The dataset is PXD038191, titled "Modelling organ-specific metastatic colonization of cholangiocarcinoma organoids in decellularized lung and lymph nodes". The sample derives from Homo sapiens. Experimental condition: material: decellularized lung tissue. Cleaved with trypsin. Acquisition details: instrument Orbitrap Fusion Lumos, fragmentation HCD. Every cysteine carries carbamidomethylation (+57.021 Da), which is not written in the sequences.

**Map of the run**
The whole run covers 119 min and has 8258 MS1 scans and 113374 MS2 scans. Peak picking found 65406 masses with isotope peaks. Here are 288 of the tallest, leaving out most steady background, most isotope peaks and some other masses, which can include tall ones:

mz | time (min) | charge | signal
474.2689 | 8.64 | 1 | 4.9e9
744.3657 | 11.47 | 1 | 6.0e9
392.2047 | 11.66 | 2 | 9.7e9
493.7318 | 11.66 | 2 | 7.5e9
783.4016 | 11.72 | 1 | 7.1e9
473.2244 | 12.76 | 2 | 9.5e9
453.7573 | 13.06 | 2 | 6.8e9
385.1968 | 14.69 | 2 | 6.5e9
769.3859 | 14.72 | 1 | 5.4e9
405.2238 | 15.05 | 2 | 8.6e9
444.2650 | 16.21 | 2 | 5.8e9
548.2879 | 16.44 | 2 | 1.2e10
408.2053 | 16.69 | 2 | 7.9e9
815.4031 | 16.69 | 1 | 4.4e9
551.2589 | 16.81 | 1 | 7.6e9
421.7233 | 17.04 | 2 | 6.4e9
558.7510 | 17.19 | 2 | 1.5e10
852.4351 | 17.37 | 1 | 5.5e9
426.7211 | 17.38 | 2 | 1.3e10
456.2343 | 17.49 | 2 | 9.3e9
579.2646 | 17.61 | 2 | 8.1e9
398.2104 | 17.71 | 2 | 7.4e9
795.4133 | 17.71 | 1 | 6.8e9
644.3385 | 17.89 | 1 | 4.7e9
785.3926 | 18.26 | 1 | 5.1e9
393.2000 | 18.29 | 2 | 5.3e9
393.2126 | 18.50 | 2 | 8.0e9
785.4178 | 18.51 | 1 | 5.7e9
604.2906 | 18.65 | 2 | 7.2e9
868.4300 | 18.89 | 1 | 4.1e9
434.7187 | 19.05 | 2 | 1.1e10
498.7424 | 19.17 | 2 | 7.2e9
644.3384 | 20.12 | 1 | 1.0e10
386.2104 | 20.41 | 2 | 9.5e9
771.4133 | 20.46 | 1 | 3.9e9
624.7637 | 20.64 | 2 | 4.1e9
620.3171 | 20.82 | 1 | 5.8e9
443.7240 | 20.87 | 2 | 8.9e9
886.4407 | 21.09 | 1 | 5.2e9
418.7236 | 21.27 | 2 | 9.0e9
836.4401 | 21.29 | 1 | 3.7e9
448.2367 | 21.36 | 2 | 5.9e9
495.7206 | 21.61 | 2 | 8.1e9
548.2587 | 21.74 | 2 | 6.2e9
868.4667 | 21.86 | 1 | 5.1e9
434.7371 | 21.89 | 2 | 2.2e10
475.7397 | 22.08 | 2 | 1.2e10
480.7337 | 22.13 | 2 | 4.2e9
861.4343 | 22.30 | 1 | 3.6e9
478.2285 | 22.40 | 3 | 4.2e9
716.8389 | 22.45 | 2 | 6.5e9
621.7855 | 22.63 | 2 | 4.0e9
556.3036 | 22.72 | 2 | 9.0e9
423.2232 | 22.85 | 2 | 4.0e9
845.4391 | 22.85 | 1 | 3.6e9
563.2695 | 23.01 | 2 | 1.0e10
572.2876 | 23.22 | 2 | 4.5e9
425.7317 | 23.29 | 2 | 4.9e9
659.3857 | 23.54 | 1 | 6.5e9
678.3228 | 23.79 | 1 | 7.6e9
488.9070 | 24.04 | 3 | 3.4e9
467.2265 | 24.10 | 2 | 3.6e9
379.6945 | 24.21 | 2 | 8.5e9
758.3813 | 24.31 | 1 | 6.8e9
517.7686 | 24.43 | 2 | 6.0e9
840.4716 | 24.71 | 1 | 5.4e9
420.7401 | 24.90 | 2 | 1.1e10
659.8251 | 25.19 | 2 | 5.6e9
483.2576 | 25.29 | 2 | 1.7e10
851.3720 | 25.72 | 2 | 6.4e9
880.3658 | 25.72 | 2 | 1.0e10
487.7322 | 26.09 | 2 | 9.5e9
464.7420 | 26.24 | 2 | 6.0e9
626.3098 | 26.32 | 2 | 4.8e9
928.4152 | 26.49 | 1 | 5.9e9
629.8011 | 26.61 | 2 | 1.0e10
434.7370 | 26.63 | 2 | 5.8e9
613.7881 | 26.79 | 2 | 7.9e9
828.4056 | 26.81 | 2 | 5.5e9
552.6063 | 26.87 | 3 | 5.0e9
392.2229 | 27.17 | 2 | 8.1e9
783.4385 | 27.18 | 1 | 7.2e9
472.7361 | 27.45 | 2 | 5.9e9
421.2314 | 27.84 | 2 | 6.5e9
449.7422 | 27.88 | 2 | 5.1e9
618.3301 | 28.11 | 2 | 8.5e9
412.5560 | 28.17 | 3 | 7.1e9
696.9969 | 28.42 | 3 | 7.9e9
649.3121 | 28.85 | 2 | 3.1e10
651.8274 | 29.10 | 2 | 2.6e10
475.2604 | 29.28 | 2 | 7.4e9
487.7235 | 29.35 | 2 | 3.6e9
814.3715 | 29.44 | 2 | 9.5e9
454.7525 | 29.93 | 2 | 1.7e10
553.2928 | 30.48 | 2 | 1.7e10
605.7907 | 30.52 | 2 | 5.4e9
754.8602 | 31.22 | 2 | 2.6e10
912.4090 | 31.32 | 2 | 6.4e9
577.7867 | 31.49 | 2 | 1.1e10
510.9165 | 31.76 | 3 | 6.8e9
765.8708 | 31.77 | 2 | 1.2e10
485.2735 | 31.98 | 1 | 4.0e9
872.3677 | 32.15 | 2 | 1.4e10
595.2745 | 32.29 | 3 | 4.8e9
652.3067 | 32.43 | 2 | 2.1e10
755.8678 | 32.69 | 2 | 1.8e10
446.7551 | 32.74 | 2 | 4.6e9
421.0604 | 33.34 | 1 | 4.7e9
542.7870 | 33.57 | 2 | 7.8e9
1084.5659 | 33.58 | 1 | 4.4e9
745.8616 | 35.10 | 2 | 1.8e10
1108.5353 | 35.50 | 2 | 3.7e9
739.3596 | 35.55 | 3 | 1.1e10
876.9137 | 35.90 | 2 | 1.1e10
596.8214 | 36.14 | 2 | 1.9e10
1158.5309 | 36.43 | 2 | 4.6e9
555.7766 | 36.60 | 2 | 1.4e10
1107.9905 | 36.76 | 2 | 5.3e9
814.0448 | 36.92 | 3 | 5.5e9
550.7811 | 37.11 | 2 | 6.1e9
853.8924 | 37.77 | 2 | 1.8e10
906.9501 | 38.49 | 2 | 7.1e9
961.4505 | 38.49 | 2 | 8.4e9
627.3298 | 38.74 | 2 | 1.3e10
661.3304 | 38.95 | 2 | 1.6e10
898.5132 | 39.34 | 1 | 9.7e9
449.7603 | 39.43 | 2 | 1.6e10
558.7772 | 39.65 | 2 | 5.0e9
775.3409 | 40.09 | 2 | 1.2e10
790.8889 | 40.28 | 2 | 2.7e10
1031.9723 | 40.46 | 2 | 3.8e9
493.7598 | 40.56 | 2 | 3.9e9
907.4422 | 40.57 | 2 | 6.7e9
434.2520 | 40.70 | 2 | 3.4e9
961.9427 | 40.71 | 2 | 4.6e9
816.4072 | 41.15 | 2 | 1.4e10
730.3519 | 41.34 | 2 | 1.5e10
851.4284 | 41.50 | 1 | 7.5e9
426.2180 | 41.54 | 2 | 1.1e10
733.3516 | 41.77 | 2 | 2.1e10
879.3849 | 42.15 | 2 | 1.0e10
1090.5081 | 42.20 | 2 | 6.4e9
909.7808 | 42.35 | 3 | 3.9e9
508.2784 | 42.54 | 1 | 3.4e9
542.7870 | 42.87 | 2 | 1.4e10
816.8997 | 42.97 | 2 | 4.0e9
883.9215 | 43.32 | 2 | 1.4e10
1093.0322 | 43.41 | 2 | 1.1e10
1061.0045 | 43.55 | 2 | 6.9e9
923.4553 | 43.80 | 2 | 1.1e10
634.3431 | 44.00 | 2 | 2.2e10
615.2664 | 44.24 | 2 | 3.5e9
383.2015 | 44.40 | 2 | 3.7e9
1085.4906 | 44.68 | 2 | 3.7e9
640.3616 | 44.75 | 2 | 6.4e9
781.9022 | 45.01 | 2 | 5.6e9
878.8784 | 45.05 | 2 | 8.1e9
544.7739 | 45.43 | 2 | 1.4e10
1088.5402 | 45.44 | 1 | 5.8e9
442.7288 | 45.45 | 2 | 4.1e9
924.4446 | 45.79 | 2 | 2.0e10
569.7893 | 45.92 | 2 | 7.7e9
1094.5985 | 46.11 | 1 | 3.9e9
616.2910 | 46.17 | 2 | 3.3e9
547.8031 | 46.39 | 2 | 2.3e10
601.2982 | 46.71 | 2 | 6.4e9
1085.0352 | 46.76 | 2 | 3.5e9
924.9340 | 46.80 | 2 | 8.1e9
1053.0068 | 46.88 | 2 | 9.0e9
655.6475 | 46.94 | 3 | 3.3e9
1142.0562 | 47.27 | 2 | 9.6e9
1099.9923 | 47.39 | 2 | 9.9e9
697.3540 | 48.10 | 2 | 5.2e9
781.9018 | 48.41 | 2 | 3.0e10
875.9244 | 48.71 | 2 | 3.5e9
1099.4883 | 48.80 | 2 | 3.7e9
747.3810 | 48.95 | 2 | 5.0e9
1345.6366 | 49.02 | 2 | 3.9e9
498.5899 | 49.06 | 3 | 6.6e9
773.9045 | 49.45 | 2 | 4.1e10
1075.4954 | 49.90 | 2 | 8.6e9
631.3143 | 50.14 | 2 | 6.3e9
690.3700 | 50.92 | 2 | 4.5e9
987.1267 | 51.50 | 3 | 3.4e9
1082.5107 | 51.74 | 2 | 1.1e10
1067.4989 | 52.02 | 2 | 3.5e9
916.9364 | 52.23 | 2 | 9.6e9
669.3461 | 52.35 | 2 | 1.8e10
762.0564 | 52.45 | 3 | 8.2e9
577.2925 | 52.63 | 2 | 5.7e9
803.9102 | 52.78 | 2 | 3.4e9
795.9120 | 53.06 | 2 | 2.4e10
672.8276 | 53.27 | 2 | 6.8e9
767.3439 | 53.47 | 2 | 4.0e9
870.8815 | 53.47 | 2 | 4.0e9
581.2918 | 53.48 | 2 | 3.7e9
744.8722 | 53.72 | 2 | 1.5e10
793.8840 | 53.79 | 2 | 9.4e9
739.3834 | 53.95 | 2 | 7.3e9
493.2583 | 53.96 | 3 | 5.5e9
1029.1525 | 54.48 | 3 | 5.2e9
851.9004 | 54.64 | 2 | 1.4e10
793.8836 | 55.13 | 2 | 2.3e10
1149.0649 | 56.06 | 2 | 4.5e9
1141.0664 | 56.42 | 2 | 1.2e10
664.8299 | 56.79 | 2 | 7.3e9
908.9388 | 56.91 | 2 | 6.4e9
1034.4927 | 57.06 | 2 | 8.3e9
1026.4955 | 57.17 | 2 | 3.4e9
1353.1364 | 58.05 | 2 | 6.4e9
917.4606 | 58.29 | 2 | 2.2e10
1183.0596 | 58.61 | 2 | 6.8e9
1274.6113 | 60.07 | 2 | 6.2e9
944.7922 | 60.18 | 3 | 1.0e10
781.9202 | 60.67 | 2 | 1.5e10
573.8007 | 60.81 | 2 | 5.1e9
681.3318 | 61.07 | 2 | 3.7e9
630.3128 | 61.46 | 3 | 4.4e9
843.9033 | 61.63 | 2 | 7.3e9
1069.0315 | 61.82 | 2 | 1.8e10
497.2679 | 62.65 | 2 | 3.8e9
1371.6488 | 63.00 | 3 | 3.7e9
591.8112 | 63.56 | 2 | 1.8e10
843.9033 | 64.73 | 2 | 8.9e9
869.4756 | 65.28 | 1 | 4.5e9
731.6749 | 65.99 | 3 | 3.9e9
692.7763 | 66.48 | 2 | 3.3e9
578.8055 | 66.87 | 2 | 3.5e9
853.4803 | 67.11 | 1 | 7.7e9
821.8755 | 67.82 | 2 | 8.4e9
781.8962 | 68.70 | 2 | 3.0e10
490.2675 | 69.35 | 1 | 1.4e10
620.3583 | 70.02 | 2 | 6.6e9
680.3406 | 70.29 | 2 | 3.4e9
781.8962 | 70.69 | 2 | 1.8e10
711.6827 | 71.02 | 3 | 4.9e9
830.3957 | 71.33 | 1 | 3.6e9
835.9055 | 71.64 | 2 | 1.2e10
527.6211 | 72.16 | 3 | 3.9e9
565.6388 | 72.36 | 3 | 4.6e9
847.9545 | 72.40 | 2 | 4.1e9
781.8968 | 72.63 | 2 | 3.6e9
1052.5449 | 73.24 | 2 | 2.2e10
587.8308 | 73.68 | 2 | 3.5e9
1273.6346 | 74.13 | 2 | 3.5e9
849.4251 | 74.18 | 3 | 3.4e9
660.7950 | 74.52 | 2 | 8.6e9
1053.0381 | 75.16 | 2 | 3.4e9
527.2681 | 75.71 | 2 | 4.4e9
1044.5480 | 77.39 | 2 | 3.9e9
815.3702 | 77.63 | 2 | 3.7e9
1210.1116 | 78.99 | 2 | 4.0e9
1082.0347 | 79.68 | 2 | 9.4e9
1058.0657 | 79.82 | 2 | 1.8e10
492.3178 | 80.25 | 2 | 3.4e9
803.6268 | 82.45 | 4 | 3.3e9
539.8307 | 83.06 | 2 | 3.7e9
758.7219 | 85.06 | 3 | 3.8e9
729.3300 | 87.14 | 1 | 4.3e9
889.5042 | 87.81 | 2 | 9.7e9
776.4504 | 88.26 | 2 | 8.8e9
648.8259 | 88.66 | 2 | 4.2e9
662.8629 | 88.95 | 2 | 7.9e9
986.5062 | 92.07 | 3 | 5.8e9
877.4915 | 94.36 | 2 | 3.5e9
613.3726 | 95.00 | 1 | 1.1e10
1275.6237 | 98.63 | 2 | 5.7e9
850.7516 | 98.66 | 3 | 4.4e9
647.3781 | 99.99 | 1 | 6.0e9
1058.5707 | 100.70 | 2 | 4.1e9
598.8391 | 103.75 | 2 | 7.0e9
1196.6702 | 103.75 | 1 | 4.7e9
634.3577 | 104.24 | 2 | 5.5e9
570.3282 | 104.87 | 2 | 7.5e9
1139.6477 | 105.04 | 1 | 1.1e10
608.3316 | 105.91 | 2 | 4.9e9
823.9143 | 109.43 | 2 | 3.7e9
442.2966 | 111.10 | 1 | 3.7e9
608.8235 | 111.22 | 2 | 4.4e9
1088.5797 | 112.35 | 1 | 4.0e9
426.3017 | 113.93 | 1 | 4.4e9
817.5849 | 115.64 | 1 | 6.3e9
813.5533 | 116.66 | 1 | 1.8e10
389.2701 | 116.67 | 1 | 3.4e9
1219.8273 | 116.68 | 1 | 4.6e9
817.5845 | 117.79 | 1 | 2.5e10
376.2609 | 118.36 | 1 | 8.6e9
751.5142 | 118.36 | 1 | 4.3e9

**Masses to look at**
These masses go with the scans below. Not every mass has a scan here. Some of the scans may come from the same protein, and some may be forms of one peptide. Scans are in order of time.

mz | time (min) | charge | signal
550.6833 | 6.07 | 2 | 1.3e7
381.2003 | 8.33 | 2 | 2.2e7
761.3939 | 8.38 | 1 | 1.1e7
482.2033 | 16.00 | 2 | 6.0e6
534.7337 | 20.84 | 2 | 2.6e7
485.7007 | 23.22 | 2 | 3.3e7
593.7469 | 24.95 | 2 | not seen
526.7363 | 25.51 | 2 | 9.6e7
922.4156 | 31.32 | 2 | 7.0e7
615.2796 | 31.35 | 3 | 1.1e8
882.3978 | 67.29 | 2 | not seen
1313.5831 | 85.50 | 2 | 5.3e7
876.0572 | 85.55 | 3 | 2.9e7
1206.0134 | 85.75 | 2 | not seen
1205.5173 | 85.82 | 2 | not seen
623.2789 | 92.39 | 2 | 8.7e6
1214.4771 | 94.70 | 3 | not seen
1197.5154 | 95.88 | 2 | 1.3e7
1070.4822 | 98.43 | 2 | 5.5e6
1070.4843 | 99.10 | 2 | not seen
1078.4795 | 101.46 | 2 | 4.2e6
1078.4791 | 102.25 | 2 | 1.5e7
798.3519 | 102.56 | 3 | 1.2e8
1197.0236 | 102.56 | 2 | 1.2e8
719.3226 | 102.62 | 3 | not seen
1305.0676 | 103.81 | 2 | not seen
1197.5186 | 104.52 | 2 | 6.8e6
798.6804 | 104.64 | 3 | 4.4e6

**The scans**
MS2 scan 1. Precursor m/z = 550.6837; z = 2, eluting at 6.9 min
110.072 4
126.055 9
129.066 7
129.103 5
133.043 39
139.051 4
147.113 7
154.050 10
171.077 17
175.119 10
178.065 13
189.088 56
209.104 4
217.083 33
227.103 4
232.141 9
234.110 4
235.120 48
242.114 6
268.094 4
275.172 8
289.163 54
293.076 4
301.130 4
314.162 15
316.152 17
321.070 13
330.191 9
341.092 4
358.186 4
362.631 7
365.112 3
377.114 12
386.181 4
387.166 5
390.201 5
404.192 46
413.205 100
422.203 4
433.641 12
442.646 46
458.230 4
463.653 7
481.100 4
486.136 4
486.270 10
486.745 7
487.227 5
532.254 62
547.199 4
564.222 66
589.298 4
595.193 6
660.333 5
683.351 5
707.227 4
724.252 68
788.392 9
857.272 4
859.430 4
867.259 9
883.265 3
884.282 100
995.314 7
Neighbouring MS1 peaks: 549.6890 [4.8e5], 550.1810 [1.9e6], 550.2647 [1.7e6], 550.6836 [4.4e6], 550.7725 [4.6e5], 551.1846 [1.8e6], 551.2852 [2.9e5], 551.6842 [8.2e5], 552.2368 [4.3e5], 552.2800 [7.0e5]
Interpretation: SECCCDGGR
Confidence: near certain
Peaks accounted for:
y1: 175.12
y2: 232.14
y3: 289.16
y4: 404.19
y5: 564.22
y6: 724.25
y6++: 362.63
y7: 884.28
y7++: 442.65
b2: 217.08
b3: 377.11
y4-H2O: 386.18
y4-NH3: 387.17
y5-NH3: 547.20
y6-NH3: 707.23
y7-NH3: 867.26
y7-H2O++: 433.64
y8-H2O: 995.31
a2: 189.09
internal-CC-CO: 293.08
internal-CC: 321.07
internal-CCC: 481.10
imm. C(cam): 133.04

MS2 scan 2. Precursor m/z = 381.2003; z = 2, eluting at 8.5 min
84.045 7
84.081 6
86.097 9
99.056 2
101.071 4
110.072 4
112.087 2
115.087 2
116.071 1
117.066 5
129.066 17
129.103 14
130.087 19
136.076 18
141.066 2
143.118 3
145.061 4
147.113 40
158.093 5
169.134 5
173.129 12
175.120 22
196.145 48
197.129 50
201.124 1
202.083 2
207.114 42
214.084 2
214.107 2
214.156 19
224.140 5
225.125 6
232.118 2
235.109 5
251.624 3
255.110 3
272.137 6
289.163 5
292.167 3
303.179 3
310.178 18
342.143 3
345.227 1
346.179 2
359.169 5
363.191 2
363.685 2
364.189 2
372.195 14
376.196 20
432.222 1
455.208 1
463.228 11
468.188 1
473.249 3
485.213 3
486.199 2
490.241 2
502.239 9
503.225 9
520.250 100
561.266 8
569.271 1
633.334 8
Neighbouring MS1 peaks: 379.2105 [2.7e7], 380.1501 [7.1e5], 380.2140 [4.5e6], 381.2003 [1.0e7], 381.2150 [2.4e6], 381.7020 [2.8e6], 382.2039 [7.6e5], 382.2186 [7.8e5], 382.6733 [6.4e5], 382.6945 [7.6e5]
Interpretation: QIGSSNR
Confidence: near certain
Peaks accounted for:
y1: 175.12
y2: 289.16
y3: 376.20
y4: 463.23
y4++: 232.12
y5: 520.25
y6: 633.33
y1-NH3: 158.09
y2-NH3: 272.14
y3-NH3: 359.17
y5-H2O: 502.24
y5-NH3: 503.23
y5-H2O++: 251.62
b2-H2O: 224.14
b2-NH3: 225.13
b6-H2O: 569.27
a1: 101.07
a2: 214.16
precursor-H2O++: 372.20
internal-GS-CO: 117.07
internal-GS: 145.06
internal-SN: 202.08
imm. Q-NH3: 84.05
imm. L/I: 86.10
imm. R-NH3: 112.09

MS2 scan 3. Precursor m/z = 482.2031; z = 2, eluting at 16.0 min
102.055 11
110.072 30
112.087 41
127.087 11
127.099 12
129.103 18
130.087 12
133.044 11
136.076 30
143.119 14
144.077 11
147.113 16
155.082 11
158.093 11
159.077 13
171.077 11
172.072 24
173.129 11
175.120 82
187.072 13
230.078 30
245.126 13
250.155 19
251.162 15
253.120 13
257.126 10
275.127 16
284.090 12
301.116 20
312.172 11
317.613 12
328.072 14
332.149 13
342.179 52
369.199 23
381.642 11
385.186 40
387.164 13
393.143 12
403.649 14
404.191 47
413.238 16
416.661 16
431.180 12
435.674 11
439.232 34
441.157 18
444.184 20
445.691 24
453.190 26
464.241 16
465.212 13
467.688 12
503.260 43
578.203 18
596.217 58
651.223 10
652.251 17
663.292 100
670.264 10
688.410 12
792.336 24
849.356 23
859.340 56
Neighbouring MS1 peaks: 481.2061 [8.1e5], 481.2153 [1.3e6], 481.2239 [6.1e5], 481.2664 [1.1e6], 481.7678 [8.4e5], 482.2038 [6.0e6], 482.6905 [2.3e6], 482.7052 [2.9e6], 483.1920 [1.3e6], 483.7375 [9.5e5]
Interpretation: NGECVNDR
Confidence: near certain
Peaks accounted for:
y1: 175.12
y3: 404.19
y4: 503.26
y5: 663.29
y5++: 332.15
y6: 792.34
y7: 849.36
b2: 172.07
b3: 301.12
y1-NH3: 158.09
y3-NH3: 387.16
b3-NH3: 284.09
a2: 144.08
imm. E: 102.06
imm. R-NH3: 112.09
imm. C(cam): 133.04

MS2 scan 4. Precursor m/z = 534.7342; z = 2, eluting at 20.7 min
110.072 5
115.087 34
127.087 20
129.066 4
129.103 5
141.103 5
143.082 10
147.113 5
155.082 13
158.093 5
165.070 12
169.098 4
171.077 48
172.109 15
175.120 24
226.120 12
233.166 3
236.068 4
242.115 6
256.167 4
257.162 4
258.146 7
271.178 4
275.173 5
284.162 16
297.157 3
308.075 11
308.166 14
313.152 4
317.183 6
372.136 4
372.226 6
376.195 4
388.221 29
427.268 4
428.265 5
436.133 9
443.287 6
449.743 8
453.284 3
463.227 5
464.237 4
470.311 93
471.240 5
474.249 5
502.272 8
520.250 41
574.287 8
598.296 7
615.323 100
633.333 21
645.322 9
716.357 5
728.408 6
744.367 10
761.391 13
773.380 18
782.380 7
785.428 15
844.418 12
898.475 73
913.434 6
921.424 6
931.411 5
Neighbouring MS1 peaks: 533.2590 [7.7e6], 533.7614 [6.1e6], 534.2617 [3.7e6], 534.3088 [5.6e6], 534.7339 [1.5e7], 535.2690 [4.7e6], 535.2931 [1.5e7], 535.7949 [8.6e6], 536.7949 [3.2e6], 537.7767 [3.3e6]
Against scan 2, this peptide measures about 307.07 Da heavier. Recurring here: scan 2's y1, y3, y4, y5 and y6.
Interpretation: M[+15.9949]CQIGSSNR
Confidence: near certain
Peaks accounted for:
y1: 175.12
y3: 376.20
y4: 463.23
y5: 520.25
y6: 633.33
y7: 761.39
y8: 921.42
b2: 308.08
b3: 436.13
y1-NH3: 158.09
y6-H2O: 615.32
y6-H2O++: 308.17
y7-NH3: 744.37
b3-CH4SO: 372.14
internal-IGS: 258.15

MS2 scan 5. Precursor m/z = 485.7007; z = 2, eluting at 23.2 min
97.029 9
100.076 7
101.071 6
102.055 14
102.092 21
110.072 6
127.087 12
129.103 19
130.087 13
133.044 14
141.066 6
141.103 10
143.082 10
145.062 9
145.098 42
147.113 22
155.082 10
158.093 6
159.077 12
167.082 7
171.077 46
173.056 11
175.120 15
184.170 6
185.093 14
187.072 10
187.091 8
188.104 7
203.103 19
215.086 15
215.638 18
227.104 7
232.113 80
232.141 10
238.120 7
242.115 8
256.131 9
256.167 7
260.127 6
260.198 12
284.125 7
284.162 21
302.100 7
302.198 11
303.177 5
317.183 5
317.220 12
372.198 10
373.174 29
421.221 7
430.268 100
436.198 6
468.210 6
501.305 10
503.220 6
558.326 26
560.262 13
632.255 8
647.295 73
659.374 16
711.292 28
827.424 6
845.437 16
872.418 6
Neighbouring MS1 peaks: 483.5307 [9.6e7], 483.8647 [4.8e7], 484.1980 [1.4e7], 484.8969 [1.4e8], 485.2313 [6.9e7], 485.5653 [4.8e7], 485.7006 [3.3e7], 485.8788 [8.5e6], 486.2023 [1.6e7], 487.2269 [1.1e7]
Interpretation: CVSGMGM[+15.9949]GR
Confidence: likely
Close rivals: CVSGM[+15.9949]GMGR (long shot)
Same sequence; the site is what is uncertain.
Fragments explained for the first candidate:
y1: 175.12
y2: 232.14
y4: 436.20
y5++: 284.13
y7: 711.29
y1-NH3: 158.09
y4-CH4SO: 372.20
y6-CH4SO: 560.26
y7-CH4SO: 647.30
a1: 133.04
a2: 232.11

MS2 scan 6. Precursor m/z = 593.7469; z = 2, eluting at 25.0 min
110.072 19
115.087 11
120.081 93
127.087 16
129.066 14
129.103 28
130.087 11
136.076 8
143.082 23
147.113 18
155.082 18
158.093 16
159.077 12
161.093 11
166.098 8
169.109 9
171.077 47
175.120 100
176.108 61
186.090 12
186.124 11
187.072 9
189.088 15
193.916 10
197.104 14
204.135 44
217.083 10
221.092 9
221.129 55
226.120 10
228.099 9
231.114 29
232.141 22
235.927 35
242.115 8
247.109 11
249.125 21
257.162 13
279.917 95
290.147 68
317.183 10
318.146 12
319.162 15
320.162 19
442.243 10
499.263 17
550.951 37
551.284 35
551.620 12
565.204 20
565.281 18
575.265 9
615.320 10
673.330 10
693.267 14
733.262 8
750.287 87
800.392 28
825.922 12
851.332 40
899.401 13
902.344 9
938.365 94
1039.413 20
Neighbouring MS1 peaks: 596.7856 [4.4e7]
Interpretation: FTSTGQCN[+0.9840]DR
Confidence: near certain
Peaks accounted for:
y1: 175.12
y2: 290.15
y4: 565.20
y5: 693.27
y6: 750.29
y7: 851.33
y8: 938.37
y9: 1039.41
b2: 249.13
y1-NH3: 158.09
y6-NH3: 733.26
b2-H2O: 231.11
b3-H2O: 318.15
a2: 221.13
internal-TG: 159.08
internal-TS-CO: 161.09
internal-TS-H2O: 171.08
internal-GQ: 186.09
internal-TS: 189.09
imm. F: 120.08

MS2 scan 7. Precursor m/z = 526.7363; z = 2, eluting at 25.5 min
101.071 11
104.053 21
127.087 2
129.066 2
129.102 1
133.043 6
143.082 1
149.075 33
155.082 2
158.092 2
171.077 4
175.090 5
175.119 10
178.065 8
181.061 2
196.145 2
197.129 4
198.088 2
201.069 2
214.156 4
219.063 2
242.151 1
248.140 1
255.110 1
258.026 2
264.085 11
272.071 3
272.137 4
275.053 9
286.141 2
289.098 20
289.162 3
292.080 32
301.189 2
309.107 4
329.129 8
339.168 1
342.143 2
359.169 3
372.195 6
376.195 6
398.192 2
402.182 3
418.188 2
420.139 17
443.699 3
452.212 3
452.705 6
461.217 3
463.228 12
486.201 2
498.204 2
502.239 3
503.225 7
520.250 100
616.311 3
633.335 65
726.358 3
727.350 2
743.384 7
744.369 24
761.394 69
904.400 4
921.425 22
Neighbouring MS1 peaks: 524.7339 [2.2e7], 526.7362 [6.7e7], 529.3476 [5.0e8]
Against scan 4, this peptide measures about 16.00 Da lighter. Shared peaks include that scan's y1, y3, y4, y5, y6, y7 and y8. Moved by the same mass: that scan's b2 to 292.08, b3 to 420.14.
Interpretation: MCQIGSSNR
Confidence: near certain
Peaks accounted for:
y1: 175.12
y2: 289.16
y3: 376.20
y4: 463.23
y5: 520.25
y6: 633.34
y7: 761.39
y8: 921.43
y8++: 461.22
b2: 292.08
b3: 420.14
y1-NH3: 158.09
y2-NH3: 272.14
y3-NH3: 359.17
y5-H2O: 502.24
y5-NH3: 503.23
y6-NH3: 616.31
y7-H2O: 743.38
y7-NH3: 744.37
y7-H2O++: 372.20
y8-NH3: 904.40
y8-H2O++: 452.21
y8-NH3++: 452.71
a2: 264.09
internal-QI-CO: 214.16
internal-QI: 242.15
internal-CQ: 289.10
internal-CQI: 402.18
imm. Q: 101.07
imm. M: 104.05
imm. C(cam): 133.04

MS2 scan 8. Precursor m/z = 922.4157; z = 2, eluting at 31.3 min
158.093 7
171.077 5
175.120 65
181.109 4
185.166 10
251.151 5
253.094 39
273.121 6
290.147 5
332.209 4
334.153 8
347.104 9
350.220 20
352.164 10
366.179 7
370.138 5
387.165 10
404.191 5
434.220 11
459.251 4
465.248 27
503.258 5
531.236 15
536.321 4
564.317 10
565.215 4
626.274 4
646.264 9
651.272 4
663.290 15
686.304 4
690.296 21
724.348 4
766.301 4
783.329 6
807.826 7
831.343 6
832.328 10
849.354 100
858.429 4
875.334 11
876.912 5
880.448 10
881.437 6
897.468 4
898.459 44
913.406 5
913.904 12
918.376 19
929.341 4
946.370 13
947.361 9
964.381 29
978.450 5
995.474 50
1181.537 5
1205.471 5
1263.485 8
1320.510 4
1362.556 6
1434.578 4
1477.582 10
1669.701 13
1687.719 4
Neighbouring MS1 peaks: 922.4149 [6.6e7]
Compared with scan 3, this peptide measures about 880.43 Da heavier. Shared peaks include that scan's y1, y3, y4, y5 and y7. Shifted by that mass: scan 3's b3 to 1181.54 (b10 here).
Interpretation: VIHDVCRN[+0.9840]GECVNDR
Confidence: near certain
Peaks accounted for:
y1: 175.12
y2: 290.15
y3: 404.19
y4: 503.26
y5: 663.29
y7: 849.35
y8: 964.38
y11++: 690.30
b3: 350.22
b4: 465.25
b5: 564.32
b6: 724.35
b7: 880.45
b8: 995.47
b10: 1181.54
b14: 1669.70
y1-NH3: 158.09
y2-NH3: 273.12
y3-NH3: 387.17
y5-NH3: 646.26
y7-H2O: 831.34
y7-NH3: 832.33
y8-H2O: 946.37
y8-NH3: 947.36
y10-NH3: 1263.49
y11-NH3: 1362.56
y12-NH3: 1477.58
y13-NH3++: 807.83
b3-H2O: 332.21
b8-NH3: 978.45
a2: 185.17
a5: 536.32
precursor-H2O++: 913.41
precursor-NH3++: 913.90
internal-IH: 251.15
internal-HD: 253.09
internal-GEC: 347.10
internal-HDV: 352.16
internal-IHD: 366.18
internal-DVCR: 531.24

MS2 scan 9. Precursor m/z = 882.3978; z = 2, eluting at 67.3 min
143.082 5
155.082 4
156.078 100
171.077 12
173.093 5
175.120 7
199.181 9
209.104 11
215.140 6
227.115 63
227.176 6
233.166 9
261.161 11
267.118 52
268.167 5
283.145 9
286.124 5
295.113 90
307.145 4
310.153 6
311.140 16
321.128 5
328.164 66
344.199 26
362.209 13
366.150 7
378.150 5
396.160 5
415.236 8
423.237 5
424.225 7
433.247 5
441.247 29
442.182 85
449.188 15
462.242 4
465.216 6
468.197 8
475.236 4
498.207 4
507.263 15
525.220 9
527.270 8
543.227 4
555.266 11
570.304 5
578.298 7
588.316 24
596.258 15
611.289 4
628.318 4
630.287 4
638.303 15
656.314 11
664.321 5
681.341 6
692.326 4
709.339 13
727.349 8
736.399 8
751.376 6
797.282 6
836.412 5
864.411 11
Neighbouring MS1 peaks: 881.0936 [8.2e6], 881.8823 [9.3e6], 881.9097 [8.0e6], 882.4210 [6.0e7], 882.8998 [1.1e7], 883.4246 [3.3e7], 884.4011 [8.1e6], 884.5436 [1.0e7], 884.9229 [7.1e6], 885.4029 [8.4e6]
Interpretation: IIVGPDDSAVDMDECK
Confidence: long shot
Peaks accounted for:
y2: 307.15
y6: 797.28
b2: 227.18
a2: 199.18

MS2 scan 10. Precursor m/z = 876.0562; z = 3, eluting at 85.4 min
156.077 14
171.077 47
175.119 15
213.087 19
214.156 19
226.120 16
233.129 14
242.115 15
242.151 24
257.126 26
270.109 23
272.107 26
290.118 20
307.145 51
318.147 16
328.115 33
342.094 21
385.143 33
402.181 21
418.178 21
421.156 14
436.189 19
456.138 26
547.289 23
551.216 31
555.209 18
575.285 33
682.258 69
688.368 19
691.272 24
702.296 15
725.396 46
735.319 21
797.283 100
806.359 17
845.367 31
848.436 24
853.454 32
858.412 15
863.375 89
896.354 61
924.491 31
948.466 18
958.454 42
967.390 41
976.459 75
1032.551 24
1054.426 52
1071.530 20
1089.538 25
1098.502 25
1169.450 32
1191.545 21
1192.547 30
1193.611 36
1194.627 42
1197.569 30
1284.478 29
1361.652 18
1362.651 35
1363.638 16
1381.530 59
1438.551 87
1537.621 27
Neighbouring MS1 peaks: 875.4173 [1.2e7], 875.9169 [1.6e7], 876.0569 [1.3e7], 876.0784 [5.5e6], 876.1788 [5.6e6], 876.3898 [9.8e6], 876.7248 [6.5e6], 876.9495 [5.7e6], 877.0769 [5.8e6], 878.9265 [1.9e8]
Interpretation: QICPYGSGIIVGPDDSAVDMDECK
Confidence: near certain
Peaks accounted for:
y2: 307.15
y3: 436.19
y4: 551.22
y5: 682.26
y6: 797.28
y7: 896.35
y8: 967.39
y9: 1054.43
y10: 1169.45
y11: 1284.48
y12: 1381.53
y12++: 691.27
y13: 1438.55
y14: 1537.62
b2: 242.15
b3: 402.18
b7: 806.36
b8: 863.38
b9: 976.46
b10: 1089.54
y2-NH3: 290.12
y3-H2O: 418.18
b6-NH3: 702.30
b8-H2O: 845.37
b9-H2O: 958.45
b10-H2O: 1071.53
a2: 214.16
a9: 948.47
internal-PD: 213.09
internal-GPD: 270.11
internal-PYG: 318.15
internal-PDD: 328.12
internal-CPY: 421.16
internal-PYGSGI: 575.29

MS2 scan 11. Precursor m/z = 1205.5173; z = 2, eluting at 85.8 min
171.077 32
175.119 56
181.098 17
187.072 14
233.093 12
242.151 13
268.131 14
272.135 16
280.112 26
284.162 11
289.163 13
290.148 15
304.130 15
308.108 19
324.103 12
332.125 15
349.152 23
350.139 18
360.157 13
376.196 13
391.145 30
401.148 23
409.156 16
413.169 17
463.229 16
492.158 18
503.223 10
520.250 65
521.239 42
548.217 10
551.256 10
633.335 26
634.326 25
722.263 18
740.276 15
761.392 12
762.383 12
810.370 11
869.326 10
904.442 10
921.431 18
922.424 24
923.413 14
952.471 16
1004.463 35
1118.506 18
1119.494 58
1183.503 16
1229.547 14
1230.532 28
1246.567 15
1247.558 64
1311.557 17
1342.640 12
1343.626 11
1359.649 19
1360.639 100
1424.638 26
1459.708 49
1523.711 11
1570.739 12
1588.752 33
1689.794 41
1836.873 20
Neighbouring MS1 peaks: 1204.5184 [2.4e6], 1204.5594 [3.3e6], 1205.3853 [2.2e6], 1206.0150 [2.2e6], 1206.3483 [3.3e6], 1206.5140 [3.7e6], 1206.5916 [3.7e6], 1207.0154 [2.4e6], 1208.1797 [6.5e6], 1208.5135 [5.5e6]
Compared with scan 4, the neutral mass is about 1341.57 Da heavier. Recurring here: that scan's y1, y3, y4, y5, y6, y7 and y8.
Interpretation: EGYCFTEVLQN[+0.9840]M[+15.9949]CQIGSSNR
Confidence: very likely
Close rivals: EGYCFTEVLQNM[+15.9949]CQ[+0.9840]IGSSNR (long shot)
Same sequence; the site is what is uncertain.
Fragments explained for the first candidate:
y1: 175.12
y2: 289.16
y3: 376.20
y4: 463.23
y5: 520.25
y6: 633.34
y7: 761.39
y8: 921.43
y10: 1183.50
y11: 1311.56
y12: 1424.64
y13: 1523.71
b2: 187.07
b3: 350.14
y2-NH3: 272.14
y5-NH3: 503.22
y9-CH4SO: 1004.46
y10-CH4SO: 1119.49
y11-CH4SO: 1247.56
y12-CH4SO: 1360.64
y13-CH4SO: 1459.71
y14-CH4SO: 1588.75
y15-CH4SO: 1689.79
y16-CH4SO: 1836.87
b3-H2O: 332.13
b4-H2O: 492.16
b6-H2O: 740.28
b7-H2O: 869.33
internal-CFT-H2O: 391.15
internal-CFT: 409.16

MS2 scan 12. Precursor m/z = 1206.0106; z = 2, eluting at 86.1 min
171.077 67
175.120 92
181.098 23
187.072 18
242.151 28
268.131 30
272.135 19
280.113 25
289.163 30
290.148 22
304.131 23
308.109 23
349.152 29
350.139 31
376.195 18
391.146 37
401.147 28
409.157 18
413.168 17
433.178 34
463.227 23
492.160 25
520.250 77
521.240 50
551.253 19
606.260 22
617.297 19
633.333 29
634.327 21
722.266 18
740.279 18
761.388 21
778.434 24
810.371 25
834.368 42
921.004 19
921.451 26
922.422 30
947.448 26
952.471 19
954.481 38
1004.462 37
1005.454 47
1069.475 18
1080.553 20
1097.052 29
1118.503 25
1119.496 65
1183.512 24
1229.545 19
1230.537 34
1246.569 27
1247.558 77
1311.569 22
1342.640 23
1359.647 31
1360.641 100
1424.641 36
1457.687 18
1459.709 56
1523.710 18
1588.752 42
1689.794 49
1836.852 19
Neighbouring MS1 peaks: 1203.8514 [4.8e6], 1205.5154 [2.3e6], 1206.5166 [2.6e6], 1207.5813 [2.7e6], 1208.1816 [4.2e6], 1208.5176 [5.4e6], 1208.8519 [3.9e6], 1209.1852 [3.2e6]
Interpretation: EGYCFTEVLQ[+0.9840]NM[+15.9949]CQIGSSNR as its M+1 isotope
Confidence: toss-up
Close rivals: EGYCFTEVLQNM[+15.9949]CQ[+0.9840]IGSSNR as its M+1 isotope (long shot)
Fragments explained for the first candidate:
y1: 175.12
y2: 289.16
y3: 376.20
y4: 463.23
y5: 520.25
y6: 633.33
y7: 761.39
y12: 1424.64
y13: 1523.71
b2: 187.07
b3: 350.14
y2-NH3: 272.14
y9-CH4SO: 1004.46
y10-CH4SO: 1118.50
y12-CH4SO: 1360.64
y13-CH4SO: 1459.71
y14-CH4SO: 1588.75
y15-CH4SO: 1689.79
y16-CH4SO: 1836.85
b4-H2O: 492.16
b6-H2O: 740.28
internal-CFT-H2O: 391.15
internal-CFT: 409.16

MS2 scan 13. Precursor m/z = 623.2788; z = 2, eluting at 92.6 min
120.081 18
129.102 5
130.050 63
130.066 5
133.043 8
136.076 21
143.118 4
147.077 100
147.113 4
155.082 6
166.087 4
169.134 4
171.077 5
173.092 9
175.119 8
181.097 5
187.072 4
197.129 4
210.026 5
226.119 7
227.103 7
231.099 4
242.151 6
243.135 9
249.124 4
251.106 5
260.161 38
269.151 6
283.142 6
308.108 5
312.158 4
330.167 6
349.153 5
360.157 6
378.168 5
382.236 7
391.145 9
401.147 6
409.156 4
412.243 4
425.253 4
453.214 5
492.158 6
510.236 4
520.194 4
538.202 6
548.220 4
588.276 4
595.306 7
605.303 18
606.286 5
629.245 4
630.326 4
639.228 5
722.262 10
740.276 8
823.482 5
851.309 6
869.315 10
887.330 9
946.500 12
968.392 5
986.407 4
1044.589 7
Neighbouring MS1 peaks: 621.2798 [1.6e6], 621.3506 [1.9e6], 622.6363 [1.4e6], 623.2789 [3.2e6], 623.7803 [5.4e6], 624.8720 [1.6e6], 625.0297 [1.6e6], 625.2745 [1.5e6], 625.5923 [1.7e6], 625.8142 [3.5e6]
Against scan 11, the neutral mass is about 1164.48 Da lighter. Recurring here: that scan's b2. Shifted by that mass: scan 11's y11 to 147.08 (y1 here), y12 to 260.16 (y2 here).
Interpretation: EGYCFTEVLQ
Confidence: likely
Peaks accounted for:
y1: 147.08
y2: 260.16
b2: 187.07
b7: 887.33
b8: 986.41
y1-NH3: 130.05
y2-H2O: 242.15
y2-NH3: 243.14
b4-H2O: 492.16
b5-H2O: 639.23
b6-H2O: 740.28
b7-H2O: 869.32
b8-H2O: 968.39
internal-TE: 231.10
internal-FT: 249.12
internal-CF: 308.11
internal-TEV-H2O: 312.16
internal-TEV: 330.17
internal-FTE-H2O: 360.16
internal-FTE: 378.17
internal-CFT-H2O: 391.15
internal-CFT: 409.16
internal-CFTE: 538.20
imm. F: 120.08
imm. C(cam): 133.04
imm. Y: 136.08

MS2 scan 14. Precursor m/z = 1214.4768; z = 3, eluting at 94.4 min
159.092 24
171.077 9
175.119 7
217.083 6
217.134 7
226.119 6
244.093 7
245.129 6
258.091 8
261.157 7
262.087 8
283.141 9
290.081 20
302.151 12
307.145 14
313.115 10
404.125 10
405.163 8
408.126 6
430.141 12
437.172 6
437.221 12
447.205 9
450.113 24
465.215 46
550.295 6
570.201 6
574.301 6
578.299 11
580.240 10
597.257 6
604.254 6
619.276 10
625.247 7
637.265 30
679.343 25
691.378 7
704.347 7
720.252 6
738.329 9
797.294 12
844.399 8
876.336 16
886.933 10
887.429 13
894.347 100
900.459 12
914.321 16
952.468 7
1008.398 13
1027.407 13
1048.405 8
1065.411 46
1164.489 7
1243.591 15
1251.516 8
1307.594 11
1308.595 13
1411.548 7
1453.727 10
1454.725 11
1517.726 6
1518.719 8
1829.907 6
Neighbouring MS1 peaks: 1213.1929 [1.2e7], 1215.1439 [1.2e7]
Interpretation: CECPFGYILAGNECVDTDECSVGNPCGN[+0.9840]GTCK
Confidence: very likely
Peaks accounted for:
y2: 307.15
y4: 465.22
y5: 580.24
y6: 637.27
y7: 797.29
y8: 894.35
y9: 1008.40
y10: 1065.41
y11: 1164.49
y12: 1251.52
y13: 1411.55
b2: 290.08
b3: 450.11
b7: 914.32
b8: 1027.41
y4-H2O: 447.21
y8-H2O: 876.34
a2: 262.09
internal-DT: 217.08
internal-PF-CO: 217.13
internal-NE: 244.09
internal-PF: 245.13
internal-CP: 258.09
internal-PFG: 302.15
internal-NEC: 404.13
internal-CPF: 405.16
internal-PCGN[+0.9840]: 430.14
internal-PFGYI: 578.30

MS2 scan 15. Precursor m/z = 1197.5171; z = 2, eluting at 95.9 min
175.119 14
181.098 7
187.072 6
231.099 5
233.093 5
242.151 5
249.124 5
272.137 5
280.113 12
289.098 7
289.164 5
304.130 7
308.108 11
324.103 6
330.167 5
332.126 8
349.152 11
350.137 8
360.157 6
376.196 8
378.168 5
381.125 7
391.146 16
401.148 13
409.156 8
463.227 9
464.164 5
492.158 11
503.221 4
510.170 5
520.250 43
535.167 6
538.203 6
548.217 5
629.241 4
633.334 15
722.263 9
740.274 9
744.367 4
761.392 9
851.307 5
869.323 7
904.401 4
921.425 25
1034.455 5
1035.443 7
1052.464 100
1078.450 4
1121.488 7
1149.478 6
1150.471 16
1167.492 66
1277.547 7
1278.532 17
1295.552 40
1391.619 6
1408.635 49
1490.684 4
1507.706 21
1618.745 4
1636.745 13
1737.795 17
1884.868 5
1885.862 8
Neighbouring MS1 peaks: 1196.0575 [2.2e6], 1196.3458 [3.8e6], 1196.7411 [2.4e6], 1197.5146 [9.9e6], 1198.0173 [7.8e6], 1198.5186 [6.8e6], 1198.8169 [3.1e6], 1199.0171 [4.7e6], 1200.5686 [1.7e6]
Against scan 11, this peptide measures about 16.00 Da lighter. The peaks in common include scan 11's y1, y2, y3, y4, y5, y6, y7 and y8. Moved by the same mass: that scan's y10 to 1167.49, y11 to 1295.55, y12 to 1408.64, y13 to 1507.71.
Interpretation: EGYCFTEVLQN[+0.9840]MCQIGSSNR
Confidence: near certain
Peaks accounted for:
y1: 175.12
y2: 289.16
y3: 376.20
y4: 463.23
y5: 520.25
y6: 633.33
y7: 761.39
y8: 921.43
y9: 1052.46
y10: 1167.49
y11: 1295.55
y12: 1408.64
y13: 1507.71
y14: 1636.75
y15: 1737.80
y16: 1884.87
b2: 187.07
b3: 350.14
b4: 510.17
y2-NH3: 272.14
y5-NH3: 503.22
y7-NH3: 744.37
y8-NH3: 904.40
y9-H2O: 1034.46
y9-NH3: 1035.44
y10-H2O: 1149.48
y10-NH3: 1150.47
y11-H2O: 1277.55
y11-NH3: 1278.53
y12-NH3: 1391.62
y13-NH3: 1490.68
y14-H2O: 1618.75
b3-H2O: 332.13
b4-H2O: 492.16
b6-H2O: 740.27
b7-H2O: 869.32
internal-TE: 231.10
internal-LQ: 242.15
internal-FT: 249.12
internal-CF-CO: 280.11
internal-CQ: 289.10
internal-CF: 308.11
internal-YC: 324.10
internal-TEV: 330.17
internal-FTE-H2O: 360.16
internal-FTE: 378.17
internal-GYC: 381.13
internal-CFT-H2O: 391.15
internal-CFT: 409.16
internal-QN[+0.9840]MC: 535.17
internal-CFTE: 538.20
y16 isotope: 1885.86

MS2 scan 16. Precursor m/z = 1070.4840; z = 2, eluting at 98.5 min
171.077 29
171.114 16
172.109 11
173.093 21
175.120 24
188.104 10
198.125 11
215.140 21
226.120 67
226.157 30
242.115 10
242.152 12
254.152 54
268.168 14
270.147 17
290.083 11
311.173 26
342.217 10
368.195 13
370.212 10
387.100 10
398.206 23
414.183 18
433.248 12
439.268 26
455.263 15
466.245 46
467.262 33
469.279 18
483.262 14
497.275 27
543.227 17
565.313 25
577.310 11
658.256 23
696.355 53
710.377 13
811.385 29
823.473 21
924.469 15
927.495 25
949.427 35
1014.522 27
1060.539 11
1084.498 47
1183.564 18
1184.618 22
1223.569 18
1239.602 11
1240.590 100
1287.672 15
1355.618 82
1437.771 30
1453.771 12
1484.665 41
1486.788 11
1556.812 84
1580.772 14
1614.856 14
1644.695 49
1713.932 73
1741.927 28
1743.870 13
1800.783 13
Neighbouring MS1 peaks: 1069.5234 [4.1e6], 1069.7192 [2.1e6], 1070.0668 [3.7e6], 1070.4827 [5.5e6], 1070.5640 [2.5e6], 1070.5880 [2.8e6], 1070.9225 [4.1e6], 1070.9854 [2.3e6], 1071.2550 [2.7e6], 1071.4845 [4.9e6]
Interpretation: EIPGVCEN[+0.9840]GVCIN[+0.9840]MVGSFR
Confidence: near certain
Peaks accounted for:
y1: 175.12
y4: 466.25
y5: 565.31
y6: 696.36
y7: 811.39
y8: 924.47
y9: 1084.50
y10: 1183.56
y11: 1240.59
y12: 1355.62
y13: 1484.67
y14: 1644.70
y16: 1800.78
y17++: 949.43
y11-NH3: 1223.57
a2: 215.14
internal-PGV: 254.15
internal-IPG: 268.17
internal-PGVC: 414.18
internal-PGVCE: 543.23
internal-PGVCEN[+0.9840]: 658.26

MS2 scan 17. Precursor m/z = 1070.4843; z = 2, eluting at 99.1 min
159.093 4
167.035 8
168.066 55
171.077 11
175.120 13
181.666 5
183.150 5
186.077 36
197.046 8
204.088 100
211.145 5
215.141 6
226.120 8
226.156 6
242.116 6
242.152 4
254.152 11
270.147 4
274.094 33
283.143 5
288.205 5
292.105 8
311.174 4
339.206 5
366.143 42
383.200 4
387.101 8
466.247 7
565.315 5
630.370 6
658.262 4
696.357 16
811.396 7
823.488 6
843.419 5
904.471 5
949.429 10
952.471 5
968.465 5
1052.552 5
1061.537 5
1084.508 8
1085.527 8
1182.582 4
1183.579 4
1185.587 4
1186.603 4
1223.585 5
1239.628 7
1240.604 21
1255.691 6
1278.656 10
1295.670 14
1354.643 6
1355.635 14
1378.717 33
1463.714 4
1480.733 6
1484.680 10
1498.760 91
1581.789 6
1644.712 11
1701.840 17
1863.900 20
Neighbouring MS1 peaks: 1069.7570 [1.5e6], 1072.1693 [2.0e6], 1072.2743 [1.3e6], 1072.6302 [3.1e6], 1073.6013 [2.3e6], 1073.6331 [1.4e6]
Same precursor as scan 16. The peaks in common include that scan's y7, y9, y10, y11, y12, y13, y14 and y17++.
Interpretation: EIPGVCEN[+0.9840]GVCIN[+0.9840]MVGSFR
Confidence: near certain
Peaks accounted for:
y1: 175.12
y4: 466.25
y5: 565.32
y6: 696.36
y7: 811.40
y9: 1084.51
y10: 1183.58
y11: 1240.60
y12: 1355.64
y13: 1484.68
y14: 1644.71
y17++: 949.43
y11-NH3: 1223.59
a2: 215.14

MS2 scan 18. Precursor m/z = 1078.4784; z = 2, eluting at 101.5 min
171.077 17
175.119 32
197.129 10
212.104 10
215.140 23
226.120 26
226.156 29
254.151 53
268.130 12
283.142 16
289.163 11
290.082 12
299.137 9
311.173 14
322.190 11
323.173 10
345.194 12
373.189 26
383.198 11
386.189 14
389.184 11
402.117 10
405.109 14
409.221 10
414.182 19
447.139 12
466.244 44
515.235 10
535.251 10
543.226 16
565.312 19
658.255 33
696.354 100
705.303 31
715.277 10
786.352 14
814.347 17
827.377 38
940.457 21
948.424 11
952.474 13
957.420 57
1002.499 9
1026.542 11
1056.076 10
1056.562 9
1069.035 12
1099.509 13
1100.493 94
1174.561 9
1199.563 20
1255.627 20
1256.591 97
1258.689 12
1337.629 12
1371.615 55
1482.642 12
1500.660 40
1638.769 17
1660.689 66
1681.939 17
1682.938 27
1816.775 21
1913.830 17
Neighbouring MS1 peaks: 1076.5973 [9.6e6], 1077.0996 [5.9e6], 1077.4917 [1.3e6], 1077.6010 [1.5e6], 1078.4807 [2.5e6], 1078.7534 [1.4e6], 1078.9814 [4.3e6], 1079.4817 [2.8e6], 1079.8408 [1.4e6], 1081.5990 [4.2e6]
Compared with scan 17, this peptide measures about 15.99 Da heavier. The peaks in common include scan 17's y1, y4 and y5. Moved by the same mass: scan 17's y7 to 827.38, y9 to 1100.49, y10 to 1199.56, y11 to 1256.59, y12 to 1371.62.
Interpretation: EIPGVCEN[+0.9840]GVCIN[+0.9840]M[+15.9949]VGSFR
Confidence: near certain
Peaks accounted for:
y1: 175.12
y2: 322.19
y3: 409.22
y4: 466.24
y5: 565.31
y7: 827.38
y8: 940.46
y9: 1100.49
y10: 1199.56
y11: 1256.59
y12: 1371.62
y13: 1500.66
y14: 1660.69
y16: 1816.78
y17: 1913.83
y17++: 957.42
y13-H2O: 1482.64
a2: 215.14
internal-PGV: 254.15
internal-CE: 290.08
internal-CEN[+0.9840]: 405.11
internal-PGVC: 414.18
internal-PGVCE: 543.23
internal-PGVCEN[+0.9840]: 658.26

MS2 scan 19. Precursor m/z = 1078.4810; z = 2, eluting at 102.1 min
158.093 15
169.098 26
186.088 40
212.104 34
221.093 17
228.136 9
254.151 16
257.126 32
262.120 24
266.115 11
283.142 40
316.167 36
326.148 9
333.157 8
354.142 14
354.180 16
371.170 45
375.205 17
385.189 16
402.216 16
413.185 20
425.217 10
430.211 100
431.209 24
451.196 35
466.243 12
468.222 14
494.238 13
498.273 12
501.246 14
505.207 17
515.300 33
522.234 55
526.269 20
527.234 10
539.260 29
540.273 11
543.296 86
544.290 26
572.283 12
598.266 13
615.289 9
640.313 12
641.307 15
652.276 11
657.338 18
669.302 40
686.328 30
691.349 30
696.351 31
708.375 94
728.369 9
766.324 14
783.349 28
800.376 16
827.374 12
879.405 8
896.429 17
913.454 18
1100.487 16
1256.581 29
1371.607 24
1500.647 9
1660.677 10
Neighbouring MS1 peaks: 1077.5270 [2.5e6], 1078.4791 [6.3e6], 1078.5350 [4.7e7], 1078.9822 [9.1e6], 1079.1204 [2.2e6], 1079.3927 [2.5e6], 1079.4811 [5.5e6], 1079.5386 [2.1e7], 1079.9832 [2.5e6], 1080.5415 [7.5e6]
The same precursor as scan 18. Recurring here: scan 18's y4, y7, y9, y11, y12, y13 and y14.
Interpretation: EIPGVCEN[+0.9840]GVCIN[+0.9840]M[+15.9949]VGSFR
Confidence: very likely
Peaks accounted for:
y4: 466.24
y7: 827.37
y9: 1100.49
y11: 1256.58
y12: 1371.61
y13: 1500.65
y14: 1660.68
y1-NH3: 158.09

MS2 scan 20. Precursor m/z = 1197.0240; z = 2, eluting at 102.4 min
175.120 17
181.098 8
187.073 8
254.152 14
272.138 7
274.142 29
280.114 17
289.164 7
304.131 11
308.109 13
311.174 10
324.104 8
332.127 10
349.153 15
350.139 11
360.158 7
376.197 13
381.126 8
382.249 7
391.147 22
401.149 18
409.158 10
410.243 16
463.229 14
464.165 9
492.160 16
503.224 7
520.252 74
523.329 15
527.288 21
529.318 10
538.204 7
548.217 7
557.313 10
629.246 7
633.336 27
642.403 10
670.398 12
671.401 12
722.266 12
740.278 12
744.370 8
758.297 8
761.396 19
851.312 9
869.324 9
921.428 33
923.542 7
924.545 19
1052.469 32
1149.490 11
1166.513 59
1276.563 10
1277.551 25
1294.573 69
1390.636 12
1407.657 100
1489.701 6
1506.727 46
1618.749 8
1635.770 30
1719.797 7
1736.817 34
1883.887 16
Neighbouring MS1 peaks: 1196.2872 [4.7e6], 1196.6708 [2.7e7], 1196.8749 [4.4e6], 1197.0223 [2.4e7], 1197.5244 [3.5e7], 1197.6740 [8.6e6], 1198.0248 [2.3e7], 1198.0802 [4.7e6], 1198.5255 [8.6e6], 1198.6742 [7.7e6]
Relative to scan 15, the neutral mass is about 0.99 Da lighter. Recurring here: scan 15's y2, y3, y4, y5, y6, y7, y8 and y9. Shifted by that mass: that scan's y10 to 1166.51, y11 to 1294.57, y12 to 1407.66, y13 to 1506.73, y14 to 1635.77.
Interpretation: EGYCFTEVLQNMCQIGSSNR
Confidence: near certain
Peaks accounted for:
y1: 175.12
y2: 289.16
y3: 376.20
y4: 463.23
y5: 520.25
y6: 633.34
y7: 761.40
y8: 921.43
y9: 1052.47
y10: 1166.51
y11: 1294.57
y12: 1407.66
y13: 1506.73
y14: 1635.77
y15: 1736.82
y16: 1883.89
b2: 187.07
b3: 350.14
y2-NH3: 272.14
y5-NH3: 503.22
y7-NH3: 744.37
y10-NH3: 1149.49
y11-H2O: 1276.56
y11-NH3: 1277.55
y12-NH3: 1390.64
y13-NH3: 1489.70
y14-NH3: 1618.75
y15-NH3: 1719.80
b3-H2O: 332.13
b4-H2O: 492.16
b6-H2O: 740.28
b7-H2O: 869.32
internal-CF-CO: 280.11
internal-CF: 308.11
internal-YC: 324.10
internal-GYC: 381.13
internal-CFT-H2O: 391.15
internal-CFT: 409.16
internal-CFTE: 538.20

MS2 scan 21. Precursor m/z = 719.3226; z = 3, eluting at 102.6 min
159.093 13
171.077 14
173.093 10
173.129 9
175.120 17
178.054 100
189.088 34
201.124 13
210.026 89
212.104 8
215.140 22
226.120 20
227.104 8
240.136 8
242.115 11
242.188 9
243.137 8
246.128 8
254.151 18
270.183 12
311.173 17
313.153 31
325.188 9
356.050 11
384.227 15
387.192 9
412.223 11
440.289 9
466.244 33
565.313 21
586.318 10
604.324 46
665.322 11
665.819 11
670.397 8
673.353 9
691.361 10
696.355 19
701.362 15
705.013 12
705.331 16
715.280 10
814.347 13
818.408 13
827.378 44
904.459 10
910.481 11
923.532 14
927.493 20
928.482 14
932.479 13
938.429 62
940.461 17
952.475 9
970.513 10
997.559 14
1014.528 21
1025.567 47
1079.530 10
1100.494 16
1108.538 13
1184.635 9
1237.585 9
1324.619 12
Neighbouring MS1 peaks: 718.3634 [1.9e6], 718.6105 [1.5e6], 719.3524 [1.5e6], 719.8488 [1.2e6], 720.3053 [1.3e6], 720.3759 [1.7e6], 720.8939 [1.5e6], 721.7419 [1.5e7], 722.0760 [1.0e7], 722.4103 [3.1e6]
Same neutral mass as scan 19, at another charge. Shared peaks include that scan's y4, y7 and y9.
Interpretation: EIPGVCEN[+0.9840]GVCIN[+0.9840]M[+15.9949]VGSFR
Confidence: likely
Peaks accounted for:
y1: 175.12
y4: 466.24
y5: 565.31
y7: 827.38
y8: 940.46
y9: 1100.49
b2: 243.14
a2: 215.14

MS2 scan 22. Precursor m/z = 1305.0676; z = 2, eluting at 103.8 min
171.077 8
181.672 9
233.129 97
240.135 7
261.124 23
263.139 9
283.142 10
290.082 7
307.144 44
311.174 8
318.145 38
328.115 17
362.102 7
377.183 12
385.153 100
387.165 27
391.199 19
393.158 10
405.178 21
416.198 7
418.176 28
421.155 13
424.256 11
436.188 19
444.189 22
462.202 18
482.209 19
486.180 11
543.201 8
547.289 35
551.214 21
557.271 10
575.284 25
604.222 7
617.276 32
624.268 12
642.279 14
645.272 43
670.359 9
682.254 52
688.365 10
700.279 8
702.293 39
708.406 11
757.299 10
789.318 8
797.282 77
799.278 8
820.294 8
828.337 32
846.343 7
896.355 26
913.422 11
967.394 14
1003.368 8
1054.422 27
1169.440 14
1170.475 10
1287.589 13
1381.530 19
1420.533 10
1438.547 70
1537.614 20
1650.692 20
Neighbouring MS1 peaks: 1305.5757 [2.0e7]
Compared with scan 10, this peptide measures about 17.03 Da lighter. The peaks in common include that scan's y6, y7, y8, y9, y10, y12, y13 and y14. Moved by the same mass: that scan's b3 to 385.15, b7 to 789.32, b8 to 846.34.
Interpretation: [-17.0265]-QICPYGSGIIVGPDDSAVDMDECK
Confidence: near certain
Peaks accounted for:
y2: 307.14
y3: 436.19
y4: 551.21
y5: 682.25
y6: 797.28
y7: 896.36
y8: 967.39
y9: 1054.42
y10: 1169.44
y12: 1381.53
y13: 1438.55
y14: 1537.61
y15: 1650.69
b3: 385.15
b4: 482.21
b5: 645.27
b6: 702.29
b7: 789.32
b8: 846.34
y3-H2O: 418.18
y13-H2O: 1420.53
b8-H2O: 828.34
a5: 617.28
internal-PY-CO: 233.13
internal-PY: 261.12
internal-EC: 290.08
internal-PYG: 318.15
internal-PDD: 328.12
internal-DMD: 362.10
internal-PYGS: 405.18
internal-CPY: 421.16
internal-PYGSG: 462.20
internal-PDDSA: 486.18
internal-PYGSGI: 575.28

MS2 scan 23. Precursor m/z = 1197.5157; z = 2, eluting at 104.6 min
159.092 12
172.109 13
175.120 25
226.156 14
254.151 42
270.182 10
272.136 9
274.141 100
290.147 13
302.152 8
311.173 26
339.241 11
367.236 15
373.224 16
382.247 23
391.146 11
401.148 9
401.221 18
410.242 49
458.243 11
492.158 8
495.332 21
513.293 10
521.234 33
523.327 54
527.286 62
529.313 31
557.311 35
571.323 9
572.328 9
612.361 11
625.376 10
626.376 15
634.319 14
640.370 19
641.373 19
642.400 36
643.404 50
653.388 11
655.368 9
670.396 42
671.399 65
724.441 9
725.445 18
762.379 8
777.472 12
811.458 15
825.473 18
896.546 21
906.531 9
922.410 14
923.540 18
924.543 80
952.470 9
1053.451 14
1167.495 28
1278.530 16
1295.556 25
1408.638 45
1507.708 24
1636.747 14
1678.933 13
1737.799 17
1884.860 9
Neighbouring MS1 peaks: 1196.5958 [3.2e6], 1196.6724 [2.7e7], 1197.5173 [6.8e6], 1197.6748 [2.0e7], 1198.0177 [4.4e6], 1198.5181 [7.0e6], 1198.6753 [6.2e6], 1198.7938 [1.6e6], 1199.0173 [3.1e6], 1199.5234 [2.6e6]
Same precursor as scan 15, but 9 min later. A modification may sit on another residue here, which would move the fragments between the two sites. Shared peaks include scan 15's y1, y10, y11, y12, y13, y14, y15 and y16.
Interpretation: EGYCFTEVLQNMCQIGSSN[+0.9840]R
Confidence: very likely
Peaks accounted for:
y1: 175.12
y2: 290.15
y5: 521.23
y6: 634.32
y7: 762.38
y8: 922.41
y9: 1053.45
y10: 1167.50
y11: 1295.56
y12: 1408.64
y13: 1507.71
y14: 1636.75
y15: 1737.80
y16: 1884.86
y2-H2O: 272.14
y11-NH3: 1278.53
b4-H2O: 492.16

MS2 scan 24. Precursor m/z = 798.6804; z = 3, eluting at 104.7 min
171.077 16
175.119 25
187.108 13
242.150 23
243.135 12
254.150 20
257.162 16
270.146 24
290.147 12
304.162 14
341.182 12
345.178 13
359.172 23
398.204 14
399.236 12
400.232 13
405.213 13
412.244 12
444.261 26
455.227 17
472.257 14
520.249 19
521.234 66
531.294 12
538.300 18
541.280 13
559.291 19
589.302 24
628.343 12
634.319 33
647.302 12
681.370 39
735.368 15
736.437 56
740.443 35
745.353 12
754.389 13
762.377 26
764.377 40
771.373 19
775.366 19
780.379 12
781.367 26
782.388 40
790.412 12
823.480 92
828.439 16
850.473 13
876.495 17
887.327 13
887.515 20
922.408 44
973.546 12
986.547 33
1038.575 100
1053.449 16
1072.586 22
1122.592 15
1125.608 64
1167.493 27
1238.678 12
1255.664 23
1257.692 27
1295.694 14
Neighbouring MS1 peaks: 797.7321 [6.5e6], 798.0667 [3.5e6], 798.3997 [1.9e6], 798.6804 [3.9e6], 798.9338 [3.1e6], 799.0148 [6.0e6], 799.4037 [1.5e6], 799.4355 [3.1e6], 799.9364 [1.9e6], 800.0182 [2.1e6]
Same neutral mass as scan 23, at another charge and at about the same time. The peaks in common include that scan's y1, y2, y5, y6, y7, y8, y9 and y10.
Interpretation: EGYCFTEVLQNMCQIGSSN[+0.9840]R
Confidence: very likely
Peaks accounted for:
y1: 175.12
y2: 290.15
y5: 521.23
y6: 634.32
y7: 762.38
y8: 922.41
y9: 1053.45
y10: 1167.49
b7: 887.33
y3-H2O: 359.17
y7-NH3: 745.35

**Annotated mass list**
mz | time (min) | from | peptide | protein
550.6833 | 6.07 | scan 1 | SECCCDGGR | FBN1 (or a close relative)
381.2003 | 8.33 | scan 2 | QIGSSNR | FBN1
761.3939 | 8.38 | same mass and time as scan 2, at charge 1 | QIGSSNR | FBN1
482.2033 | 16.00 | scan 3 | NGECVNDR | FBN1
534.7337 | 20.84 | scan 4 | M[+15.9949]CQIGSSNR | FBN1
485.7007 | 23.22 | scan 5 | CVSGMGM[+15.9949]GR (uncertain) | FBN1, if the peptide is right
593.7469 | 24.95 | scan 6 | FTSTGQCN[+0.9840]DR | FBN1
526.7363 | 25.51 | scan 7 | MCQIGSSNR | FBN1
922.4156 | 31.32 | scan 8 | VIHDVCRN[+0.9840]GECVNDR | FBN1
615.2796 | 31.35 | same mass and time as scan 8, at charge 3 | VIHDVCRN[+0.9840]GECVNDR | FBN1
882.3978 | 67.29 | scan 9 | IIVGPDDSAVDMDECK (only a guess) | FBN1, if the peptide is right
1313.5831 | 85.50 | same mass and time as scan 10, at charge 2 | QICPYGSGIIVGPDDSAVDMDECK | FBN1
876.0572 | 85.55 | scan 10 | QICPYGSGIIVGPDDSAVDMDECK | FBN1
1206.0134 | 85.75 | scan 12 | EGYCFTEVLQ[+0.9840]NM[+15.9949]CQIGSSNR as its M+1 isotope (uncertain) | FBN1
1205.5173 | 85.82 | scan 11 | EGYCFTEVLQN[+0.9840]M[+15.9949]CQIGSSNR (site uncertain) | FBN1
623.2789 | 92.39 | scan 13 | EGYCFTEVLQ (uncertain) | FBN1, if the peptide is right
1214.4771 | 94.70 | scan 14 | CECPFGYILAGNECVDTDECSVGNPCGN[+0.9840]GTCK | FBN1
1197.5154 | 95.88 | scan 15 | EGYCFTEVLQN[+0.9840]MCQIGSSNR | FBN1
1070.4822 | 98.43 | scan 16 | EIPGVCEN[+0.9840]GVCIN[+0.9840]MVGSFR | FBN1
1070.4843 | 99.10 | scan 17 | EIPGVCEN[+0.9840]GVCIN[+0.9840]MVGSFR | FBN1
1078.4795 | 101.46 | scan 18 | EIPGVCEN[+0.9840]GVCIN[+0.9840]M[+15.9949]VGSFR | FBN1
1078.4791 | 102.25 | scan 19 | EIPGVCEN[+0.9840]GVCIN[+0.9840]M[+15.9949]VGSFR | FBN1
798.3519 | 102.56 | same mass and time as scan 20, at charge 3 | EGYCFTEVLQNMCQIGSSNR | FBN1
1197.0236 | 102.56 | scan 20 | EGYCFTEVLQNMCQIGSSNR | FBN1
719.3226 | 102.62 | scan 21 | EIPGVCEN[+0.9840]GVCIN[+0.9840]M[+15.9949]VGSFR (uncertain) | FBN1, if the peptide is right
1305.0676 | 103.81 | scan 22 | [-17.0265]-QICPYGSGIIVGPDDSAVDMDECK | FBN1
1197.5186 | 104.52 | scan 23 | EGYCFTEVLQNMCQIGSSN[+0.9840]R | FBN1
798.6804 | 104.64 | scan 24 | EGYCFTEVLQNMCQIGSSN[+0.9840]R | FBN1

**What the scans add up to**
- Scans 1, 2, 3, 4, 6, 7, 8, 10, 11, 12, 14, 15, 16, 17, 18, 19, 20, 22, 23 and 24: 10 peptides of Fibrillin-1 (FBN1, P35555). These scans cover residues 1772-1790, 1841-1850, 2109-2132, 2151-2182, 2336-2355, 2361-2369 and 2408-2422 of its 2871 residues. 1 of the peptides could also come from a close relative. Scans 5, 9, 13 and 21 may belong here too.